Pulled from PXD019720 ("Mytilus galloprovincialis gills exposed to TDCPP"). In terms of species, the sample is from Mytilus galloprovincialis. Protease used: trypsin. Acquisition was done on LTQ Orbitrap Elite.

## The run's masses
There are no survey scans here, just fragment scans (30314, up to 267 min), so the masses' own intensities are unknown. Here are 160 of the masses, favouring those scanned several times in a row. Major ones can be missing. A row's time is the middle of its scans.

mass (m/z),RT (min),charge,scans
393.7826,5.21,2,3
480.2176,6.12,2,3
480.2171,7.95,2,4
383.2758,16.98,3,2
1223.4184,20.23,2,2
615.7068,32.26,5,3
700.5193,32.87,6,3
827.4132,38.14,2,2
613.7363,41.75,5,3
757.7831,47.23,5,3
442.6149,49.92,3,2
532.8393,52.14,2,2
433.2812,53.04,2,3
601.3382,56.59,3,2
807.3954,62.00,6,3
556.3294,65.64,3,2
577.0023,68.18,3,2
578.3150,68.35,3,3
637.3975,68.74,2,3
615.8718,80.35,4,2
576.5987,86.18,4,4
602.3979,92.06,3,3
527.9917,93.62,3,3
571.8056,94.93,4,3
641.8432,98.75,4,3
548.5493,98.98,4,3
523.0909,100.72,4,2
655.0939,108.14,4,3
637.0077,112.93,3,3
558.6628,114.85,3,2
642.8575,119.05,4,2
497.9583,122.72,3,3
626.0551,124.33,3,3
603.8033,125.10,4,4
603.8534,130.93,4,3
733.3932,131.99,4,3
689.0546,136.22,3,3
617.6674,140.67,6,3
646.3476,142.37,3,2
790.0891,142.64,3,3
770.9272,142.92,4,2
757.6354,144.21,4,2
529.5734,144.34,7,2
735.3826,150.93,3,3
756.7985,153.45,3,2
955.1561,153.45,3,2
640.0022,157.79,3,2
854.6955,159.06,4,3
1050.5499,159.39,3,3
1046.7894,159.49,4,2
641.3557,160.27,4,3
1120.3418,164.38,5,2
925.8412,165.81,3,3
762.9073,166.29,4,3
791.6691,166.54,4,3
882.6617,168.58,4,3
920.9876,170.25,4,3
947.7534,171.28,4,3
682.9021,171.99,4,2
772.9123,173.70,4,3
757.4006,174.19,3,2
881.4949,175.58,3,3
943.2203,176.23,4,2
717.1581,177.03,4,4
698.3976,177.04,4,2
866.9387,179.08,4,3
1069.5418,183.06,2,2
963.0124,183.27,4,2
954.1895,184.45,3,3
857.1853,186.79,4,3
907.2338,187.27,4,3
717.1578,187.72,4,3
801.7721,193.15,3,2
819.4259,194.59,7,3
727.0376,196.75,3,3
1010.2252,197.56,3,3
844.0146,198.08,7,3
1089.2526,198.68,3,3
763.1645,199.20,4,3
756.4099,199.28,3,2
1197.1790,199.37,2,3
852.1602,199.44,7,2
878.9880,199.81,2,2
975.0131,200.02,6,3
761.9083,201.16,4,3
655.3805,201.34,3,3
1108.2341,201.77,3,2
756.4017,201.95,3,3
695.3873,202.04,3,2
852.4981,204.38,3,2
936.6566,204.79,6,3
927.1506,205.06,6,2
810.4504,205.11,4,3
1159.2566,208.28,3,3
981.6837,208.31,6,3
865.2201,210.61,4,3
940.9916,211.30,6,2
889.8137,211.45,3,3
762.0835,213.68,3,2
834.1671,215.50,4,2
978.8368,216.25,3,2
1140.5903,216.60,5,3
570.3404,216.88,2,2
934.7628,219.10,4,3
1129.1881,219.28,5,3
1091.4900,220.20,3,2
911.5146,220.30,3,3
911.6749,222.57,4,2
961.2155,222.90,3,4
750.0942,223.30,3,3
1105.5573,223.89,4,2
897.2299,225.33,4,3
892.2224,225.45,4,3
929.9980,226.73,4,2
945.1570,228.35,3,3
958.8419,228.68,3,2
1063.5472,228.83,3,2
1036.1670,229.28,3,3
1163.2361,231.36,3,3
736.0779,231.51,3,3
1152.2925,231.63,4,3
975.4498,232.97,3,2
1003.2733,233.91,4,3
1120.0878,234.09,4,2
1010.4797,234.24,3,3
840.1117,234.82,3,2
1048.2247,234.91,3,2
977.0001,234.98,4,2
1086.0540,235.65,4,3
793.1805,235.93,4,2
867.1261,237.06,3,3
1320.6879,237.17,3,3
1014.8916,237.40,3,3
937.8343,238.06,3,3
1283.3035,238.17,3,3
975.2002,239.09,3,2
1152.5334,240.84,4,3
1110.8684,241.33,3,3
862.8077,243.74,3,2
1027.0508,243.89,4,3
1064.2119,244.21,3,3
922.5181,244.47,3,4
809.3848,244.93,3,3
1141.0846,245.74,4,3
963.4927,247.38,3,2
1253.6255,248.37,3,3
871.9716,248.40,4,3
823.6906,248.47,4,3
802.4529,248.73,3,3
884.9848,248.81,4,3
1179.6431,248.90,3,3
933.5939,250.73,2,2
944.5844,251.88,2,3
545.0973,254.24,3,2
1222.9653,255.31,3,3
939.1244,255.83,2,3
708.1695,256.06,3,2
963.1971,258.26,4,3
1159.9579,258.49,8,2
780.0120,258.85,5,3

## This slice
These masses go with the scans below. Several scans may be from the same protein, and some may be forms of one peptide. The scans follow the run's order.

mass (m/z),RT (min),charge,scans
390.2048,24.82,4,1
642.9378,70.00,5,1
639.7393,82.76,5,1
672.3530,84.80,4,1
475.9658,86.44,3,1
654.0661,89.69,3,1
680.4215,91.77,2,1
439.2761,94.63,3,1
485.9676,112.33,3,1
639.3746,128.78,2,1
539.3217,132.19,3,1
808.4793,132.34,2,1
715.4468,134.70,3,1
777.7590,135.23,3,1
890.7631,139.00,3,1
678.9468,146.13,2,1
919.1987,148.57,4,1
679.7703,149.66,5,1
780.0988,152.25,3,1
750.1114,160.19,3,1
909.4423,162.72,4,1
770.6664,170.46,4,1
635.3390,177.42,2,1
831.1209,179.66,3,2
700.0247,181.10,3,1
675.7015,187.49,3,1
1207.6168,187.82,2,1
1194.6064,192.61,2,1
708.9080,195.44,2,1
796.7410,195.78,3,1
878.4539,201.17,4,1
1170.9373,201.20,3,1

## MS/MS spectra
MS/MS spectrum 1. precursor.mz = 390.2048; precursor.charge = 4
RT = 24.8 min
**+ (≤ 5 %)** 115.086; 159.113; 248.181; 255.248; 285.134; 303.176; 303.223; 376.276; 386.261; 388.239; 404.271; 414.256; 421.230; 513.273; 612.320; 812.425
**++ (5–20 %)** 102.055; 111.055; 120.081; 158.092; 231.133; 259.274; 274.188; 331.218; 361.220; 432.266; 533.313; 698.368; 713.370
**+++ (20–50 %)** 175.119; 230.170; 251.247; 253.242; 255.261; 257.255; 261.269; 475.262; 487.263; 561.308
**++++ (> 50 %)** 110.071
Sequences that fit:
- [TMT6plex]-TTEHFTHNSVR - confident, 99%
Fragment matches: 102.055 (imm(E)); 110.071 (imm(H)); 120.081 (imm(F)); 158.092 (y1-NH3); 175.119 (y1); 230.170 (intact tag); 274.188 (y2); 285.134 (internal HF); 303.223 (a1); 331.218 (b1); 361.220 (y3); 404.271 (a2); 414.256 (b2-H2O); 432.266 (b2); 475.262 (y4); 533.313 (a3); 561.308 (b3); 612.320 (y5); 698.368 (b4); 713.370 (y6)

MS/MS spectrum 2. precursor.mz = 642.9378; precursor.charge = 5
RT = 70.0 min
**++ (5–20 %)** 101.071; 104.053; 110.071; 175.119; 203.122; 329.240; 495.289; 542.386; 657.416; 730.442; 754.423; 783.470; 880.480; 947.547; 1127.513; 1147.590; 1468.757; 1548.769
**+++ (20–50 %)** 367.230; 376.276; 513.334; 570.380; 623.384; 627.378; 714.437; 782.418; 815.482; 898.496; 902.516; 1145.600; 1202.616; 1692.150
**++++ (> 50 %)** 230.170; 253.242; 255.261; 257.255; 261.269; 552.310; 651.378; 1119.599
Sequences that fit:
- [TMT6plex]-HQGVMVGM[Oxidation]GQK[TMT6plex]DSYVGDEAQSK[TMT6plex]R - fairly confident, 85%
Fragment matches: 101.071 (imm(Q)); 104.053 (imm(M)); 110.071 (imm(H)); 175.119 (y1); 230.170 (intact tag); 367.230 (b1); 495.289 (b2); 552.310 (b3); 623.384 (a4); 651.378 (b4); 730.442 (y4-NH3); 754.423 (a5); 782.418 (b5); 947.547 (y6); 1119.599 (y8); 1468.757 (y11)

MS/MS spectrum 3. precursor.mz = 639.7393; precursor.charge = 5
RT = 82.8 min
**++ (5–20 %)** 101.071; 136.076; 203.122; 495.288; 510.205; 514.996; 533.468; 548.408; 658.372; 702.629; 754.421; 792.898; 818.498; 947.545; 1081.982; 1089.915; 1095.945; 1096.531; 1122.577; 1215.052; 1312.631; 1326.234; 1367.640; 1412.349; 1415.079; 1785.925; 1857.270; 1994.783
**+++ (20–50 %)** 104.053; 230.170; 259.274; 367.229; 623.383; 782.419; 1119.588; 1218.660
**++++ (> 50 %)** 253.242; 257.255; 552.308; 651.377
Against scan 2, the neutral mass is about 15.99 Da lighter. Shared peaks include scan 2's b1, b2, b3, b4, b5, y6 and y8.
Sequences that fit:
- [TMT6plex]-HQGVMVGMGQK[TMT6plex]DSYVGDEAQSK[TMT6plex]R - fairly confident, 90%
Fragment matches: 101.071 (imm(Q)); 104.053 (imm(M)); 136.076 (imm(Y)); 230.170 (intact tag); 367.229 (b1); 495.288 (b2); 552.308 (b3); 623.383 (a4); 651.377 (b4); 658.372 (internal GQK[TMT6plex]D); 754.421 (a5); 782.419 (b5); 818.498 (y5); 947.545 (y6); 1119.588 (y8); 1218.660 (y9)

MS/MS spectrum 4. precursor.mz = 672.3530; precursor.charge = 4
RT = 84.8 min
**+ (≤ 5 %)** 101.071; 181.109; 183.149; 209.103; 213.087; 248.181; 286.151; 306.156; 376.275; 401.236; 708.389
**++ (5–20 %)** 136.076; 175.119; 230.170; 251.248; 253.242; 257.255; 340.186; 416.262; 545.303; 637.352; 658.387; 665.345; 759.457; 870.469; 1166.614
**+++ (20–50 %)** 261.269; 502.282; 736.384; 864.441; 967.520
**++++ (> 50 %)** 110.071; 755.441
Sequences that fit:
- [TMT6plex]-GNTYAQHTLPAHAQPDPIEIQR - confident, 99%
Fragment matches: 101.071 (imm(Q)); 110.071 (imm(H)); 136.076 (imm(Y)); 175.119 (y1); 181.109 (internal AH-CO); 209.103 (internal AH); 213.087 (internal PD); 230.170 (intact tag); 286.151 (y2-NH3); 306.156 (internal PAH); 340.186 (internal PIE); 401.236 (b2); 416.262 (y3); 502.282 (b3); 545.303 (y4); 637.352 (a4); 658.387 (y5); 665.345 (b4); 708.389 (a5); 736.384 (b5); 755.441 (y6); 864.441 (b6); 870.469 (y7); 967.520 (y8); 1166.614 (y10)

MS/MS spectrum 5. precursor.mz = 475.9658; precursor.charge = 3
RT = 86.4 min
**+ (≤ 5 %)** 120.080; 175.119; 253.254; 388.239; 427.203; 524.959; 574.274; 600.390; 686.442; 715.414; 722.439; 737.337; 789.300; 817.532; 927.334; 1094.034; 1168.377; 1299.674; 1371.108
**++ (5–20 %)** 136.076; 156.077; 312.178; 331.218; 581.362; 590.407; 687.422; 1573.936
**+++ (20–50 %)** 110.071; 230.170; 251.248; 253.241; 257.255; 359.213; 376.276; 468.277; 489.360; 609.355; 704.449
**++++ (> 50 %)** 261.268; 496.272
Sequences that fit:
- [TMT6plex]-EHLINTLK[TMT6plex] - confident, 98%
Fragment matches: 110.071 (imm(H)); 230.170 (intact tag); 331.218 (a1); 359.213 (b1); 376.276 (y1); 468.277 (a2); 489.360 (y2); 496.272 (b2); 581.362 (a3); 590.407 (y3); 609.355 (b3); 686.442 (y4-H2O); 687.422 (y4-NH3); 704.449 (y4); 722.439 (b4); 817.532 (y5)

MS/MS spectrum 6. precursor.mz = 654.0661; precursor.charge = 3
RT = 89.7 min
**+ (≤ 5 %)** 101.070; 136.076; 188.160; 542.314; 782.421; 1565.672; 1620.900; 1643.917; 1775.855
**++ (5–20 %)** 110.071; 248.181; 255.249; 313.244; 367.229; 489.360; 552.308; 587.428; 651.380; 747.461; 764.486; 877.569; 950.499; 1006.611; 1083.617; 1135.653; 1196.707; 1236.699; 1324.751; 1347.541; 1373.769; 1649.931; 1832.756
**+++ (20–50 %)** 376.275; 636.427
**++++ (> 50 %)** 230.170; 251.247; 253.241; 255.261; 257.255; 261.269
Sequences that fit:
- [TMT6plex]-K[TMT6plex]HTEEIQFLK[TMT6plex] - confident, 99%
Fragment matches: 101.070 (imm(Q)); 110.071 (imm(H)); 230.170 (intact tag); 376.275 (y1); 489.360 (y2); 542.314 (b5++); 587.428 (b1); 636.427 (y3); 747.461 (y4-NH3); 764.486 (y4); 877.569 (y5); 1006.611 (y6); 1083.617 (b5); 1135.653 (y7); 1196.707 (b6); 1236.699 (y8); 1324.751 (b7); 1373.769 (y9)

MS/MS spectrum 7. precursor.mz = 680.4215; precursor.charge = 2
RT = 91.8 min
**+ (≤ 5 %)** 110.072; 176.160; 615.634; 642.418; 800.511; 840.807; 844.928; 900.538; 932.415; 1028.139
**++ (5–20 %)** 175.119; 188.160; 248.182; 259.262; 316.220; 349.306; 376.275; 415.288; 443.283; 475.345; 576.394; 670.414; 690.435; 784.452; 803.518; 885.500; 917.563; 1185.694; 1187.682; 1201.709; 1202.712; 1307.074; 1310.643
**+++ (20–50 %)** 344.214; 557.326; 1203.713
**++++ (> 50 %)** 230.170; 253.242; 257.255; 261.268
Sequences that fit:
- [TMT6plex]-NVNLNTVK[TMT6plex] - confident, 99%
Fragment matches: 230.170 (intact tag); 316.220 (a1); 344.214 (b1); 376.275 (y1); 415.288 (a2); 443.283 (b2); 475.345 (y2); 557.326 (b3); 576.394 (y3); 642.418 (a4); 670.414 (b4); 690.435 (y4); 784.452 (b5); 803.518 (y5); 885.500 (b6); 900.538 (y6-NH3); 917.563 (y6)

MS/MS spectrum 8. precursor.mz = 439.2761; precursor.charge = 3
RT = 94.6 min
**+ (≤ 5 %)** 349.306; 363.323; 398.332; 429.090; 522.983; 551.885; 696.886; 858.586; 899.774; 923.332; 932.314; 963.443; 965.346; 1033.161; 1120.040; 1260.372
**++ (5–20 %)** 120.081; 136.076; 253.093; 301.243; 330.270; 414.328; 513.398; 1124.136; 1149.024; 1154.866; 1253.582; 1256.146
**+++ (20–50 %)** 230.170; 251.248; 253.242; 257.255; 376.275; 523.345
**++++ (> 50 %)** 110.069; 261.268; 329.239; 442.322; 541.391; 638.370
Sequences that fit:
- [TMT6plex]-VLVHDFK[TMT6plex] - confident, 99%
Fragment matches: 110.069 (imm(H)); 120.081 (imm(F)); 230.170 (intact tag); 253.093 (internal HD); 301.243 (a1); 329.239 (b1); 376.275 (y1); 414.328 (a2); 442.322 (b2); 513.398 (a3); 523.345 (y2); 541.391 (b3); 638.370 (y3)

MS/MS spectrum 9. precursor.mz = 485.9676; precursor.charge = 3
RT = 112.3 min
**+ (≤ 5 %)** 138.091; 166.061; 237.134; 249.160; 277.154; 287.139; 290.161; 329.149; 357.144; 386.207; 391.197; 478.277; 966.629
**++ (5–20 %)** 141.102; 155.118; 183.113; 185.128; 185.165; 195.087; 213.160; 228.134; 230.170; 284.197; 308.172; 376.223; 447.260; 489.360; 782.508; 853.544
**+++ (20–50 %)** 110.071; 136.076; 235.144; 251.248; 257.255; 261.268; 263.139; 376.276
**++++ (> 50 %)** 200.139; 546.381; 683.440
Sequences that fit:
- NLYVIAVHGIK[TMT6plex] - confident, 99%
Fragment matches: 110.071 (imm(H)); 136.076 (imm(Y)); 185.128 (internal IA); 185.165 (internal VI-CO); 195.087 (internal HG); 200.139 (a2); 213.160 (internal VI); 228.134 (b2); 230.170 (intact tag); 235.144 (internal YV-CO); 237.134 (internal VH); 249.160 (internal LY-CO); 263.139 (internal YV); 277.154 (internal LY); 284.197 (internal VIA); 308.172 (internal AVH); 376.223 (internal LYV); 376.276 (y1); 391.197 (b3); 447.260 (internal YVIA); 489.360 (y2); 546.381 (y3); 683.440 (y4); 782.508 (y5); 853.544 (y6); 966.629 (y7)

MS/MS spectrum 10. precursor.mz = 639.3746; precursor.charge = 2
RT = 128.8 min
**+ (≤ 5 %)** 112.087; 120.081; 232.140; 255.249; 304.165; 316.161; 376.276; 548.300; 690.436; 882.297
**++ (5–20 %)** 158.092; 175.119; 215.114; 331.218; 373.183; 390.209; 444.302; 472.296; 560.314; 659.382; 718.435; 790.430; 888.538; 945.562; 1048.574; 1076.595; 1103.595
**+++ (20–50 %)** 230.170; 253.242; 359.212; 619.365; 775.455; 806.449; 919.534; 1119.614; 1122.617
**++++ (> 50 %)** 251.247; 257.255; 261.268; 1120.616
Sequences that fit:
- [TMT6plex]-EIFVGIGTGR - confident, 99%
Fragment matches: 112.087 (imm(R-NH3)); 120.081 (imm(F)); 158.092 (y1-NH3); 175.119 (y1); 215.114 (y2-NH3); 230.170 (intact tag); 232.140 (y2); 304.165 (internal FVG); 316.161 (y3-NH3); 331.218 (a1); 359.212 (b1); 373.183 (y4-NH3); 390.209 (y4); 444.302 (a2); 472.296 (b2); 560.314 (y6); 619.365 (b3); 659.382 (y7); 690.436 (a4); 718.435 (b4); 775.455 (b5); 806.449 (y8); 888.538 (b6); 919.534 (y9); 945.562 (b7)

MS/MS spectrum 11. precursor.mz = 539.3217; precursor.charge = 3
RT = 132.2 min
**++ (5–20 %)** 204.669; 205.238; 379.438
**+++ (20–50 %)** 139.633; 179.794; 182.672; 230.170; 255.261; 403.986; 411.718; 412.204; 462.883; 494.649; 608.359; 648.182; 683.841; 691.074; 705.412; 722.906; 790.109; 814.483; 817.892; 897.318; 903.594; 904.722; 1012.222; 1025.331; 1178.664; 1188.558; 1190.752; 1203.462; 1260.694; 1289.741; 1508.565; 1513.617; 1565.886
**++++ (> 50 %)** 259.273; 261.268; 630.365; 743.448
Sequences that fit:
- [TMT6plex]-EISALAPPTMK[TMT6plex] - confident, 99%
Fragment matches: 230.170 (intact tag); 608.359 (y3); 630.365 (b4); 705.412 (y4); 743.448 (b5); 814.483 (b6)

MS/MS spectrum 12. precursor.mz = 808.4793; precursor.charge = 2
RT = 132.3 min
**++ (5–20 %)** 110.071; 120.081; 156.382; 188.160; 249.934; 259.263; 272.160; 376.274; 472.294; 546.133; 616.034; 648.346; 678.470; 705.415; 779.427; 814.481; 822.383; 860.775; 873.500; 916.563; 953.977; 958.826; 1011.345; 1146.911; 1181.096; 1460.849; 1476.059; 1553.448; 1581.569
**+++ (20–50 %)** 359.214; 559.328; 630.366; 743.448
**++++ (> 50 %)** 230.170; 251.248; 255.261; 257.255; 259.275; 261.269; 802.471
The same neutral mass as scan 11, in a different charge state and at about the same time. Recurring here: that scan's b4, b5, b6 and y4.
Sequences that fit:
- [TMT6plex]-EISALAPPTMK[TMT6plex] - confident, 99%
Fragment matches: 230.170 (intact tag); 272.160 (internal ISA); 359.214 (b1); 376.274 (y1); 472.294 (b2); 559.328 (b3); 630.366 (b4); 705.415 (y4); 743.448 (b5); 802.471 (y5); 814.481 (b6); 873.500 (y6)

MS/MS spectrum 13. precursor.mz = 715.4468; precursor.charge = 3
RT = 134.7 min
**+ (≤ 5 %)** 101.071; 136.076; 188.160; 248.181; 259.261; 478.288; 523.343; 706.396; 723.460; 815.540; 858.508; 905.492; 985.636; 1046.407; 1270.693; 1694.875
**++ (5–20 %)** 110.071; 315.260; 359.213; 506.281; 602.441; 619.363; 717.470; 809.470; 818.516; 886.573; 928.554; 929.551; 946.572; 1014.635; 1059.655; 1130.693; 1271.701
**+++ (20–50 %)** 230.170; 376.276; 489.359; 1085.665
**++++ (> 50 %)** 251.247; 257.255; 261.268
Sequences that fit:
- [TMT6plex]-LK[TMT6plex]DAQALQTDILK[TMT6plex] - confident, 99%
Fragment matches: 101.071 (imm(Q)); 230.170 (intact tag); 315.260 (a1); 376.276 (y1); 489.359 (y2); 602.441 (y3); 717.470 (y4); 815.540 (b3); 818.516 (y5); 886.573 (b4); 928.554 (y6-H2O); 929.551 (y6-NH3); 946.572 (y6); 1014.635 (b5); 1059.655 (y7); 1085.665 (b6); 1130.693 (y8)

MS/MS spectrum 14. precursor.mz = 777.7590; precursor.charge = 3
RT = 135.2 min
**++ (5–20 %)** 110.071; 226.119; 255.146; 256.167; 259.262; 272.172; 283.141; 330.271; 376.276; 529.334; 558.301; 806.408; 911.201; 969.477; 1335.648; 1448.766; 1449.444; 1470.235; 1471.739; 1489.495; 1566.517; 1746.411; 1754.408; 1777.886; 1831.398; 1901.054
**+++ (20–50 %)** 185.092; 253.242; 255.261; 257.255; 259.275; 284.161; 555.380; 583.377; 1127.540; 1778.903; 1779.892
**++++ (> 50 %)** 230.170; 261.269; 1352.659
Sequences that fit:
- [Acetyl]-AAVLPQK[TMT6plex]PQGTYTFASQPR - fairly confident, 90%
Fragment matches: 185.092 (b2); 230.170 (intact tag); 255.146 (y2-NH3); 256.167 (a3); 272.172 (y2); 283.141 (internal PQG); 284.161 (b3); 558.301 (y5); 583.377 (internal PQK[TMT6plex]); 806.408 (y7); 969.477 (y8); 1127.540 (y10); 1352.659 (y12)

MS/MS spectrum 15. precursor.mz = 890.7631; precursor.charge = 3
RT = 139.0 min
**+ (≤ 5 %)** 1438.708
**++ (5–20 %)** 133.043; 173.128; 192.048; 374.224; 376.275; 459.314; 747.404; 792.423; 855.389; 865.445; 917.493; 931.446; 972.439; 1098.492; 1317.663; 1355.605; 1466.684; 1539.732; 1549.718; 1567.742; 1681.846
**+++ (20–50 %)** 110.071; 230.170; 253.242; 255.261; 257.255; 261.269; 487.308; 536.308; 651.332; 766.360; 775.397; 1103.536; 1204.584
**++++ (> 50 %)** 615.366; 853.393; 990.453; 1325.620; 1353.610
Sequences that fit: unidentified

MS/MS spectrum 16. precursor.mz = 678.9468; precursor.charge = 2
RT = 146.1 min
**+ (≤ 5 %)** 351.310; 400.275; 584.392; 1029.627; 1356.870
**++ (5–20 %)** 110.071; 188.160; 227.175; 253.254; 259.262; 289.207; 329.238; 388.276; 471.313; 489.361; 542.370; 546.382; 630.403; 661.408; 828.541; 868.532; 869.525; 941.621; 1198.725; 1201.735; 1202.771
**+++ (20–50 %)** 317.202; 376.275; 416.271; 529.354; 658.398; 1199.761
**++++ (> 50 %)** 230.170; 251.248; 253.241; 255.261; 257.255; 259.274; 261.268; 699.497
Sequences that fit:
- [TMT6plex]-SVLEPLLK[TMT6plex] - confident, 99%
Fragment matches: 230.170 (intact tag); 289.207 (a1); 317.202 (b1); 376.275 (y1); 388.276 (a2); 416.271 (b2); 471.313 (y6++); 489.361 (y2); 529.354 (b3); 630.403 (a4); 658.398 (b4); 699.497 (y4); 828.541 (y5); 868.532 (b6); 941.621 (y6)

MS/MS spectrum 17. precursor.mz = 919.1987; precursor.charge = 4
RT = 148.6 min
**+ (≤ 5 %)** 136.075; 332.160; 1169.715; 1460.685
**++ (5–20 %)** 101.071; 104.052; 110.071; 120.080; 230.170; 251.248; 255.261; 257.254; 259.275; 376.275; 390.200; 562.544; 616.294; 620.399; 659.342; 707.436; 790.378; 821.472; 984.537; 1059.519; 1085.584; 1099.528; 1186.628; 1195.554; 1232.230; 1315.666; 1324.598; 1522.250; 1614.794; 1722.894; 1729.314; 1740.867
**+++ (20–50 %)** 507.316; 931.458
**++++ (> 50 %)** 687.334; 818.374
Sequences that fit:
- [TMT6plex]-C[Carbamidomethyl]PEAMLQPSFLGM[Oxidation]ESQGLHETTYNSIMK[TMT6plex] - confident, 98%
Fragment matches: 101.071 (imm(Q)); 104.052 (imm(M)); 110.071 (imm(H)); 120.080 (imm(F)); 136.075 (imm(Y)); 230.170 (intact tag); 332.160 (internal PSF); 376.275 (y1); 390.200 (b1); 507.316 (y2); 616.294 (b3); 620.399 (y3); 659.342 (a4); 687.334 (b4); 707.436 (y4); 790.378 (a5); 818.374 (b5); 821.472 (y5); 931.458 (b6); 984.537 (y6); 1059.519 (b7); 1085.584 (y7); 1186.628 (y8); 1315.666 (y9)

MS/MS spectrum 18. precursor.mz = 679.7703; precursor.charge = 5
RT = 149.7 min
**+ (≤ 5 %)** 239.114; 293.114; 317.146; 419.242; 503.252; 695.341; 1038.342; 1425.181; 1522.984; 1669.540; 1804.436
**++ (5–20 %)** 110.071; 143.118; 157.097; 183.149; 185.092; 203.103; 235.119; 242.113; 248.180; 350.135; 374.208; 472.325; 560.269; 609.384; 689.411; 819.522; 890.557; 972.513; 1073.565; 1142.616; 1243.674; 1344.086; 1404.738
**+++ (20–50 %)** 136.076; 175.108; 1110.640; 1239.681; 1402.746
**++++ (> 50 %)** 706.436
Sequences that fit:
- [TMT6plex]-TTGIVLDSGDGVTHTVPIYEGYALPHAILR - fairly confident, 90%
Fragment matches: 110.071 (imm(H)); 136.076 (imm(Y)); 157.097 (internal GV); 235.119 (internal PH); 239.114 (internal TH); 293.114 (internal YE); 350.135 (internal YEG); 374.208 (internal PIY); 419.242 (internal ALPH); 472.325 (y4); 503.252 (internal PIYE); 560.269 (internal PIYEG); 609.384 (y5); 689.411 (y6-NH3); 706.436 (y6); 819.522 (y7); 890.557 (y8); 1110.640 (y10); 1239.681 (y11); 1402.746 (y12)

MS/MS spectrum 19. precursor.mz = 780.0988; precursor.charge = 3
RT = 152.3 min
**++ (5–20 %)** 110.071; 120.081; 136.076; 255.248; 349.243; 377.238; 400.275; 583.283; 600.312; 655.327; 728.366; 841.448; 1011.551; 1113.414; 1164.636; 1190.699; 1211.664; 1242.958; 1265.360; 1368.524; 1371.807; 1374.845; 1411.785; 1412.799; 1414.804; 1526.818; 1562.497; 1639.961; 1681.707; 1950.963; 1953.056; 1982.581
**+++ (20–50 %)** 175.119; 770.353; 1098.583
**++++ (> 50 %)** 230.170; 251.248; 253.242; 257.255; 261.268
Sequences that fit:
- [TMT6plex]-FYDDK[TMT6plex]LSGILQPAQER - confident, 99%
Fragment matches: 120.081 (imm(F)); 136.076 (imm(Y)); 175.119 (y1); 230.170 (intact tag); 349.243 (a1); 377.238 (b1); 583.283 (y5-NH3); 600.312 (y5); 655.327 (b3); 728.366 (y6); 770.353 (b4); 841.448 (y7); 1011.551 (y9); 1098.583 (y10); 1211.664 (y11)

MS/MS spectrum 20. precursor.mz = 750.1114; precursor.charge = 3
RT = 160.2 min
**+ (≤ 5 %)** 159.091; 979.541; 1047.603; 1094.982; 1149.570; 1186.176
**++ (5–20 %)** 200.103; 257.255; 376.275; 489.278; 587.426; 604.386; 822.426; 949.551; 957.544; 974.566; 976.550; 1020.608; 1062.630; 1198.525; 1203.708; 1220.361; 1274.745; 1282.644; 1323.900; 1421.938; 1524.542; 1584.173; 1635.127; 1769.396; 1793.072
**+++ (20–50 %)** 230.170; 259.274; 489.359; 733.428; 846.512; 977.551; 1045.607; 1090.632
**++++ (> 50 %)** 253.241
Sequences that fit:
- [TMT6plex]-K[TMT6plex]C[Carbamidomethyl]TELIAQLEDLK[TMT6plex] - confident, 99%
Fragment matches: 200.103 (internal AQ); 230.170 (intact tag); 376.275 (y1); 489.278 (b4++); 489.359 (y2); 587.426 (b1); 604.386 (y3); 733.428 (y4); 846.512 (y5); 949.551 (a4); 957.544 (y6-NH3); 974.566 (y6); 977.551 (b4); 1045.607 (y7); 1062.630 (a5); 1090.632 (b5); 1203.708 (b6); 1274.745 (b7)

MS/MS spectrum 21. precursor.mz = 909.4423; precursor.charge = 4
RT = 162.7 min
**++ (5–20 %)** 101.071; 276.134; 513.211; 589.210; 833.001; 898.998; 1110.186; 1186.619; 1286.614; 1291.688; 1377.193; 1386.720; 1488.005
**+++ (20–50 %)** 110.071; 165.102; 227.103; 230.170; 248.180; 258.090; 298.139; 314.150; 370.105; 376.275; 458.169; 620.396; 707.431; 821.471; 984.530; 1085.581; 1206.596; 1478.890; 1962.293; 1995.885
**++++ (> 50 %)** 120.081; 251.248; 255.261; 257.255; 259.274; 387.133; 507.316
Sequences that fit:
- [TMT6plex]-C[Carbamidomethyl]PEAMFQPSFLGMESAGLHETTYNSIMK[TMT6plex] - fairly confident, 90%
Fragment matches: 101.071 (imm(Q)); 110.071 (imm(H)); 120.081 (imm(F)); 230.170 (intact tag); 298.139 (internal PEA); 376.275 (y1); 507.316 (y2); 620.396 (y3); 707.431 (y4); 821.471 (y5); 984.530 (y6); 1085.581 (y7); 1186.619 (y8); 1995.885 (b16-NH3)

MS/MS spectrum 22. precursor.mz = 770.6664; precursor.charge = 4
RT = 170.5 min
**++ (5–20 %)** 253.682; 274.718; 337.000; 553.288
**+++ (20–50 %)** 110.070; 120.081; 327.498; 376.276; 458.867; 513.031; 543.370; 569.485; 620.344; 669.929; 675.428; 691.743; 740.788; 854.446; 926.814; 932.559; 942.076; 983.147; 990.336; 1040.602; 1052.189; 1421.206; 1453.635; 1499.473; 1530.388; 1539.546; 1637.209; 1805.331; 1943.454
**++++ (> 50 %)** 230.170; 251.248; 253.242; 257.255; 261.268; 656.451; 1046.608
Sequences that fit:
- [TMT6plex]-ISILFENLHNMK[TMT6plex]PDDAYEDK[TMT6plex] - fairly confident, 85%
Fragment matches: 110.070 (imm(H)); 120.081 (imm(F)); 230.170 (intact tag); 376.276 (y1); 543.370 (b3); 620.344 (y3); 656.451 (b4); 854.446 (y5); 932.559 (b6); 1046.608 (b7)

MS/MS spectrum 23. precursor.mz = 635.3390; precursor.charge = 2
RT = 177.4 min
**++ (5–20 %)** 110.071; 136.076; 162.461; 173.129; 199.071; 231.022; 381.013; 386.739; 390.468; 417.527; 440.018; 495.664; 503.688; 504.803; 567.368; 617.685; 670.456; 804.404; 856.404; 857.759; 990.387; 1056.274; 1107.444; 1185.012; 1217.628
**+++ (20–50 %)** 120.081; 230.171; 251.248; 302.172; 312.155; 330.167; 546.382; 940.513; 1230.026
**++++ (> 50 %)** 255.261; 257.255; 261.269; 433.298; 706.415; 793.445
Sequences that fit:
- [Acetyl]-SSLFSC[Carbamidomethyl]LGK[TMT6plex] - confident, 99%
Fragment matches: 120.081 (imm(F)); 199.071 (b2-H2O); 230.171 (intact tag); 302.172 (a3); 312.155 (b3-H2O); 330.167 (b3); 433.298 (y2); 546.382 (y3); 706.415 (y4); 793.445 (y5); 940.513 (y6)

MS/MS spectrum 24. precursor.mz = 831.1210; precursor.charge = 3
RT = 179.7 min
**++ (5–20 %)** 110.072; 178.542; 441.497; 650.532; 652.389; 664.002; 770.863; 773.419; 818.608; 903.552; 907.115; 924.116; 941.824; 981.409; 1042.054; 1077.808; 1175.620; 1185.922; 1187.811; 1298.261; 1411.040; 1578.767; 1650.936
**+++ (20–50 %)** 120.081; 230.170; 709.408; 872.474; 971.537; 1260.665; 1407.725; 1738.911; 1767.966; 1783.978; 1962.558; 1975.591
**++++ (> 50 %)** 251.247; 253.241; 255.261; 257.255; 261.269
Sequences that fit:
- [TMT6plex]-WK[TMT6plex]DADADFIVYGFEK[TMT6plex] - fairly confident, 90%
Fragment matches: 120.081 (imm(F)); 230.170 (intact tag); 652.389 (y3); 709.408 (y4); 872.474 (y5); 971.537 (y6); 1260.665 (b7); 1407.725 (b8)

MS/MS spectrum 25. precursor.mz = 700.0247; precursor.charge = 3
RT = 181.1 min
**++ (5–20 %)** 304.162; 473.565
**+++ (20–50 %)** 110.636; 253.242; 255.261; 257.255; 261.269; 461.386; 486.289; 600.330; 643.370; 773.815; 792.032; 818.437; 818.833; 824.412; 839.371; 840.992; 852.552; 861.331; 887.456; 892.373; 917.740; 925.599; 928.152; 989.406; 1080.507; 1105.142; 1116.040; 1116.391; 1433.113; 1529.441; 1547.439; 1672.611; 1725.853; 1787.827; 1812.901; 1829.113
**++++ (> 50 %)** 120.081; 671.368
Sequences that fit:
- [TMT6plex]-GAQNAFSIQLFC[Carbamidomethyl]IDER - fairly confident, 90%
Fragment matches: 120.081 (imm(F)); 304.162 (y2); 486.289 (b3); 600.330 (b4); 643.370 (a5); 671.368 (b5); 818.437 (b6); 839.371 (y6); 887.456 (b7-H2O); 1080.507 (y8)

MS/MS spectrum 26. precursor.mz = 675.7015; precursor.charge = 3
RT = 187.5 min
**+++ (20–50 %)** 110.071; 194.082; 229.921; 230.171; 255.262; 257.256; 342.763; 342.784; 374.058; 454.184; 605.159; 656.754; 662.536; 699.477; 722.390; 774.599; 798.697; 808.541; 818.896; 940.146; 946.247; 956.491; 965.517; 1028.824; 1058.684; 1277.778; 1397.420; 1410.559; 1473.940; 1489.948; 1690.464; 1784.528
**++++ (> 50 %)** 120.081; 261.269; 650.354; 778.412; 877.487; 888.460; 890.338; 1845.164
Sequences that fit:
- [TMT6plex]-LC[Carbamidomethyl]FQVFLPDENGK[TMT6plex] - fairly confident, 90%
Fragment matches: 120.081 (imm(F)); 230.171 (intact tag); 650.354 (b3); 778.412 (b4); 877.487 (b5); 888.460 (y6)

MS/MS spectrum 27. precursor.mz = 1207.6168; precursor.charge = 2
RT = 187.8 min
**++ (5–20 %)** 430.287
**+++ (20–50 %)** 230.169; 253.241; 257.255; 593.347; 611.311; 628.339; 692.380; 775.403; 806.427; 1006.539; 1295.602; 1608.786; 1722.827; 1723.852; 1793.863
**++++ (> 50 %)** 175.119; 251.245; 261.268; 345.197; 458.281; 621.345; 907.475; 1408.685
Sequences that fit:
- [TMT6plex]-DLYANTVLSGGSTMFPGIADR - confident, 99%
Fragment matches: 175.119 (y1); 230.169 (intact tag); 345.197 (b1); 430.287 (a2); 458.281 (b2); 593.347 (a3); 611.311 (y6-NH3); 621.345 (b3); 628.339 (y6); 692.380 (b4); 775.403 (y7); 806.427 (b5); 907.475 (b6); 1006.539 (b7); 1295.602 (y13); 1408.685 (y14)

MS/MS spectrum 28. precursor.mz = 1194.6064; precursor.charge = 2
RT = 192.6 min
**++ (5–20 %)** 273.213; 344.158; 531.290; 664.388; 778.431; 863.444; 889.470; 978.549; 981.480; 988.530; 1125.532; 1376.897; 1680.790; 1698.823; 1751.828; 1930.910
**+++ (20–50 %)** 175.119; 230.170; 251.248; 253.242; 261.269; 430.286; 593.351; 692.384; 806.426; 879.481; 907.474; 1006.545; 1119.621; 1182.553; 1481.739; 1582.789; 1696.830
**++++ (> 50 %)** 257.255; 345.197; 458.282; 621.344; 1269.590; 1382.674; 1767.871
Sequences that fit:
- [TMT6plex]-DLYANTVLSGGSTMFAGIADR - confident, 99%
Fragment matches: 175.119 (y1); 230.170 (intact tag); 344.158 (y3-NH3); 345.197 (b1); 430.286 (a2); 458.282 (b2); 531.290 (y5); 593.351 (a3); 621.344 (b3); 664.388 (a4); 692.384 (b4); 778.431 (a5); 806.426 (b5); 879.481 (a6); 889.470 (b6-H2O); 907.474 (b6); 978.549 (a7); 981.480 (y9); 988.530 (b7-H2O); 1006.545 (b7); 1119.621 (b8); 1125.532 (y11); 1182.553 (y12); 1269.590 (y13); 1382.674 (y14); 1481.739 (y15); 1582.789 (y16); 1696.830 (y17); 1767.871 (y18)

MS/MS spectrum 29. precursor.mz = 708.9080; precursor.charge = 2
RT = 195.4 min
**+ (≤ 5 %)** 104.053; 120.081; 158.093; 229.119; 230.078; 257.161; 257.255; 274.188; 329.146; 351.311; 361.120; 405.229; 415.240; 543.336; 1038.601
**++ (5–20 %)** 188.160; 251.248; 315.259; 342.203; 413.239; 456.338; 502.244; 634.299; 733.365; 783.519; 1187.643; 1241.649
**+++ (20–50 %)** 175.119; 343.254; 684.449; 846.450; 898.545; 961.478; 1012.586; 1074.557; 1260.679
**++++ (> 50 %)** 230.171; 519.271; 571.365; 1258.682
Sequences that fit:
- [TMT6plex]-LLDIVDNMVR - confident, 99%
Fragment matches: 104.053 (imm(M)); 158.093 (y1-NH3); 175.119 (y1); 229.119 (internal LD); 230.078 (internal DN); 230.171 (intact tag); 257.161 (y2-NH3); 274.188 (y2); 315.259 (a1); 329.146 (internal VDN); 342.203 (internal LDI); 343.254 (b1); 361.120 (internal DNM); 405.229 (y3); 456.338 (b2); 502.244 (y4-NH3); 519.271 (y4); 571.365 (b3); 634.299 (y5); 684.449 (b4); 733.365 (y6); 783.519 (b5); 846.450 (y7); 898.545 (b6); 961.478 (y8); 1012.586 (b7); 1074.557 (y9)

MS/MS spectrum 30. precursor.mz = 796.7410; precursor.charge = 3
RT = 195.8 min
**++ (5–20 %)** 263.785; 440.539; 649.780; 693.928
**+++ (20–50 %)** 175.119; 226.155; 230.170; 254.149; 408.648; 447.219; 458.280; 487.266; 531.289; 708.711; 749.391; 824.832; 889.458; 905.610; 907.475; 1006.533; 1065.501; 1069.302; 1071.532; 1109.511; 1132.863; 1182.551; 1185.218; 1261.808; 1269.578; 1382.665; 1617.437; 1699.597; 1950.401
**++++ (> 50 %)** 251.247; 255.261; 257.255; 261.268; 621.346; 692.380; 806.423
Same neutral mass as scan 28, at another charge, but 3 min later. Shared peaks include scan 28's b5, b6, b7, y1, y5, y12, y13 and y14.
Sequences that fit:
- [TMT6plex]-DLYANTVLSGGSTMFAGIADR - confident, 99%
Fragment matches: 175.119 (y1); 230.170 (intact tag); 458.280 (b2); 531.289 (y5); 621.346 (b3); 692.380 (b4); 749.391 (y7); 806.423 (b5); 889.458 (b6-H2O); 907.475 (b6); 1006.533 (b7); 1182.551 (y12); 1269.578 (y13); 1382.665 (y14)

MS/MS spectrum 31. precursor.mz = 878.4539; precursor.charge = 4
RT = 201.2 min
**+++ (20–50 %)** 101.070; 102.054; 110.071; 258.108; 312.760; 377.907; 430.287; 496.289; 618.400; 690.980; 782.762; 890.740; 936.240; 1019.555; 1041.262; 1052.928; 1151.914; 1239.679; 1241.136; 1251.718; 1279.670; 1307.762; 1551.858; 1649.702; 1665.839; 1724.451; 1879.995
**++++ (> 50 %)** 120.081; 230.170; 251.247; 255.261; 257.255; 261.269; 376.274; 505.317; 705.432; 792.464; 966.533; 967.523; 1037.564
Sequences that fit:
- [TMT6plex]-EK[TMT6plex]LC[Carbamidomethyl]YVALDFEQEMSTAASSSSLEK[TMT6plex] - fairly confident, 90%
Fragment matches: 101.070 (imm(Q)); 102.054 (imm(E)); 120.081 (imm(F)); 230.170 (intact tag); 376.274 (y1); 505.317 (y2); 618.400 (y3); 705.432 (y4); 792.464 (y5); 966.533 (y7); 1019.555 (y8-H2O); 1037.564 (y8); 1251.718 (b6)

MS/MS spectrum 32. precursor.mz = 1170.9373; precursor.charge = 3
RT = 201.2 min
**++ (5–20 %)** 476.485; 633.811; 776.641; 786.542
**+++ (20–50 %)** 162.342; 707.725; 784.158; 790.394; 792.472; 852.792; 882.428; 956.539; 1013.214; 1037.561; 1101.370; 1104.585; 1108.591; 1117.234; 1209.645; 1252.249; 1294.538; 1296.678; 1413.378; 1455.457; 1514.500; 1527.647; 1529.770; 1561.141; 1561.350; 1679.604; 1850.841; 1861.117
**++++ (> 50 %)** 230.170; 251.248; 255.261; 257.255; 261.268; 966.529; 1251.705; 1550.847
The same neutral mass as scan 31, in a different charge state and at about the same time. Shared peaks include scan 31's b6, y5, y7 and y8.
Sequences that fit:
- [TMT6plex]-EK[TMT6plex]LC[Carbamidomethyl]YVALDFEQEMSTAASSSSLEK[TMT6plex] - fairly confident, 90%
Fragment matches: 230.170 (intact tag); 792.472 (y5); 966.529 (y7); 1037.561 (y8); 1108.591 (y9); 1209.645 (y10); 1251.705 (b6); 1296.678 (y11); 1550.847 (b9)

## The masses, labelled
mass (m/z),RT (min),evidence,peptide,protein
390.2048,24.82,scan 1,[TMT6plex]-TTEHFTHNSVR,Serine/threonine-protein phosphatase (A0A8B6EPD3)
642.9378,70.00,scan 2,[TMT6plex]-HQGVMVGM[Oxidation]GQK[TMT6plex]DSYVGDEAQSK[TMT6plex]R,Actin (A0A8B6GYR0)
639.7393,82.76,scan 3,[TMT6plex]-HQGVMVGMGQK[TMT6plex]DSYVGDEAQSK[TMT6plex]R,Actin (A0A8B6GYR0)
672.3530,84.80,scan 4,[TMT6plex]-GNTYAQHTLPAHAQPDPIEIQR,Radial spoke 3 protein (A0A8B6HJ18)
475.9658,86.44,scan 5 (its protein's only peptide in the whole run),[TMT6plex]-EHLINTLK[TMT6plex],glutaminyl-peptide cyclotransferase (A0A8B6DG82) (rests on one peptide)
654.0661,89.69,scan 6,[TMT6plex]-K[TMT6plex]HTEEIQFLK[TMT6plex],"Dynein light intermediate chain, axonemal (A0A8B6HSL7)"
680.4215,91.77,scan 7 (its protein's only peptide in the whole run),[TMT6plex]-NVNLNTVK[TMT6plex],Uncharacterized protein (A0A8B6GN94) (rests on one peptide)
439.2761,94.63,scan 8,[TMT6plex]-VLVHDFK[TMT6plex],Tensin (A0A8B6H8R7)
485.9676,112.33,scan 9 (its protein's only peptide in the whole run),NLYVIAVHGIK[TMT6plex],Large ribosomal subunit protein uL14 (A0A3R5Q2L8) (rests on one peptide)
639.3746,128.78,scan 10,[TMT6plex]-EIFVGIGTGR,Dimethylargininase (A0A8B6D255)
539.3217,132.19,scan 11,[TMT6plex]-EISALAPPTMK[TMT6plex],a variant or close relative of Actin (A0A8B6GYR0)
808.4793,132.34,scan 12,[TMT6plex]-EISALAPPTMK[TMT6plex],a variant or close relative of Actin (A0A8B6GYR0)
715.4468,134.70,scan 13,[TMT6plex]-LK[TMT6plex]DAQALQTDILK[TMT6plex],Dystonin (A0A8B6H9N8)
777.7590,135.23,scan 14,[Acetyl]-AAVLPQK[TMT6plex]PQGTYTFASQPR,Radial spoke 3 protein (A0A8B6HJ18)
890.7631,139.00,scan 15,not assigned,-
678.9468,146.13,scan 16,[TMT6plex]-SVLEPLLK[TMT6plex],Dystonin (A0A8B6H9N8)
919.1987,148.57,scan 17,[TMT6plex]-C[Carbamidomethyl]PEAMLQPSFLGM[Oxidation]ESQGLHETTYNSIMK[TMT6plex],a variant or close relative of Actin (A0A8B6GYR0)
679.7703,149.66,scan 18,[TMT6plex]-TTGIVLDSGDGVTHTVPIYEGYALPHAILR,a variant or close relative of Actin (A0A8B6GYR0)
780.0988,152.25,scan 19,[TMT6plex]-FYDDK[TMT6plex]LSGILQPAQER,Tensin (A0A8B6H8R7)
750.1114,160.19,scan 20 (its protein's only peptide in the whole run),[TMT6plex]-K[TMT6plex]C[Carbamidomethyl]TELIAQLEDLK[TMT6plex],Uncharacterized protein (A0A8B6FLN9) (rests on one peptide)
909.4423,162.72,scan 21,[TMT6plex]-C[Carbamidomethyl]PEAMFQPSFLGMESAGLHETTYNSIMK[TMT6plex],a variant or close relative of Actin (A0A8B6GYR0)
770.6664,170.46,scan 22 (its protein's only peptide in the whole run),[TMT6plex]-ISILFENLHNMK[TMT6plex]PDDAYEDK[TMT6plex],Dynein light intermediate chain (A0A8B6F4T0) (rests on one peptide)
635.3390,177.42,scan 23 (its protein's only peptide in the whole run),[Acetyl]-SSLFSC[Carbamidomethyl]LGK[TMT6plex],Mitochondria-eating protein (A0A8B6GVA2) (rests on one peptide)
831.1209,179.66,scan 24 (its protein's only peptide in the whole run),[TMT6plex]-WK[TMT6plex]DADADFIVYGFEK[TMT6plex],Protein SSUH2 homolog (A0A8B6GUS4) (rests on one peptide)
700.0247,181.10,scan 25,[TMT6plex]-GAQNAFSIQLFC[Carbamidomethyl]IDER,Cilia- and flagella-associated protein 61 N-terminal domain-containing protein (A0A8B6H434)
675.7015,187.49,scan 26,[TMT6plex]-LC[Carbamidomethyl]FQVFLPDENGK[TMT6plex],RHD domain-containing protein (A0A8B6BWC1)
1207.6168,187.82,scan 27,[TMT6plex]-DLYANTVLSGGSTMFPGIADR,a variant or close relative of Actin (A0A8B6GYR0)
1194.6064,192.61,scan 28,[TMT6plex]-DLYANTVLSGGSTMFAGIADR,a variant or close relative of Actin (A0A8B6GYR0)
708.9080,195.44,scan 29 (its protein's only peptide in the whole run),[TMT6plex]-LLDIVDNMVR,AIG1-type G domain-containing protein (A0A8B6BQL5) (rests on one peptide)
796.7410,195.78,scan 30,[TMT6plex]-DLYANTVLSGGSTMFAGIADR,a variant or close relative of Actin (A0A8B6GYR0)
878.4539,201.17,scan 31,[TMT6plex]-EK[TMT6plex]LC[Carbamidomethyl]YVALDFEQEMSTAASSSSLEK[TMT6plex],Actin (A0A8B6GYR0)
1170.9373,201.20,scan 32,[TMT6plex]-EK[TMT6plex]LC[Carbamidomethyl]YVALDFEQEMSTAASSSSLEK[TMT6plex],Actin (A0A8B6GYR0)

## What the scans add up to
- Scans 2, 3, 11, 12, 17, 18, 21, 27, 28, 30, 31 and 32: 8 peptides of Actin (MGAL_10B092169A, A0A8B6GYR0) or of its close relatives.
- Scans 4 and 14: 2 peptides of Radial spoke 3 protein (MGAL_10B012158, A0A8B6HJ18). These scans cover residues 2-20 and 60-81 of its 403 residues.
- Scans 8 and 19: 2 peptides of Tensin (MGAL_10B015864, A0A8B6H8R7). These scans cover residues 250-265 and 411-417 of its 1639 residues.
- Scans 13 and 16: 2 peptides of Dystonin (MGAL_10B005240, A0A8B6H9N8). These scans cover residues 2910-2922 and 3241-3248 of its 5335 residues.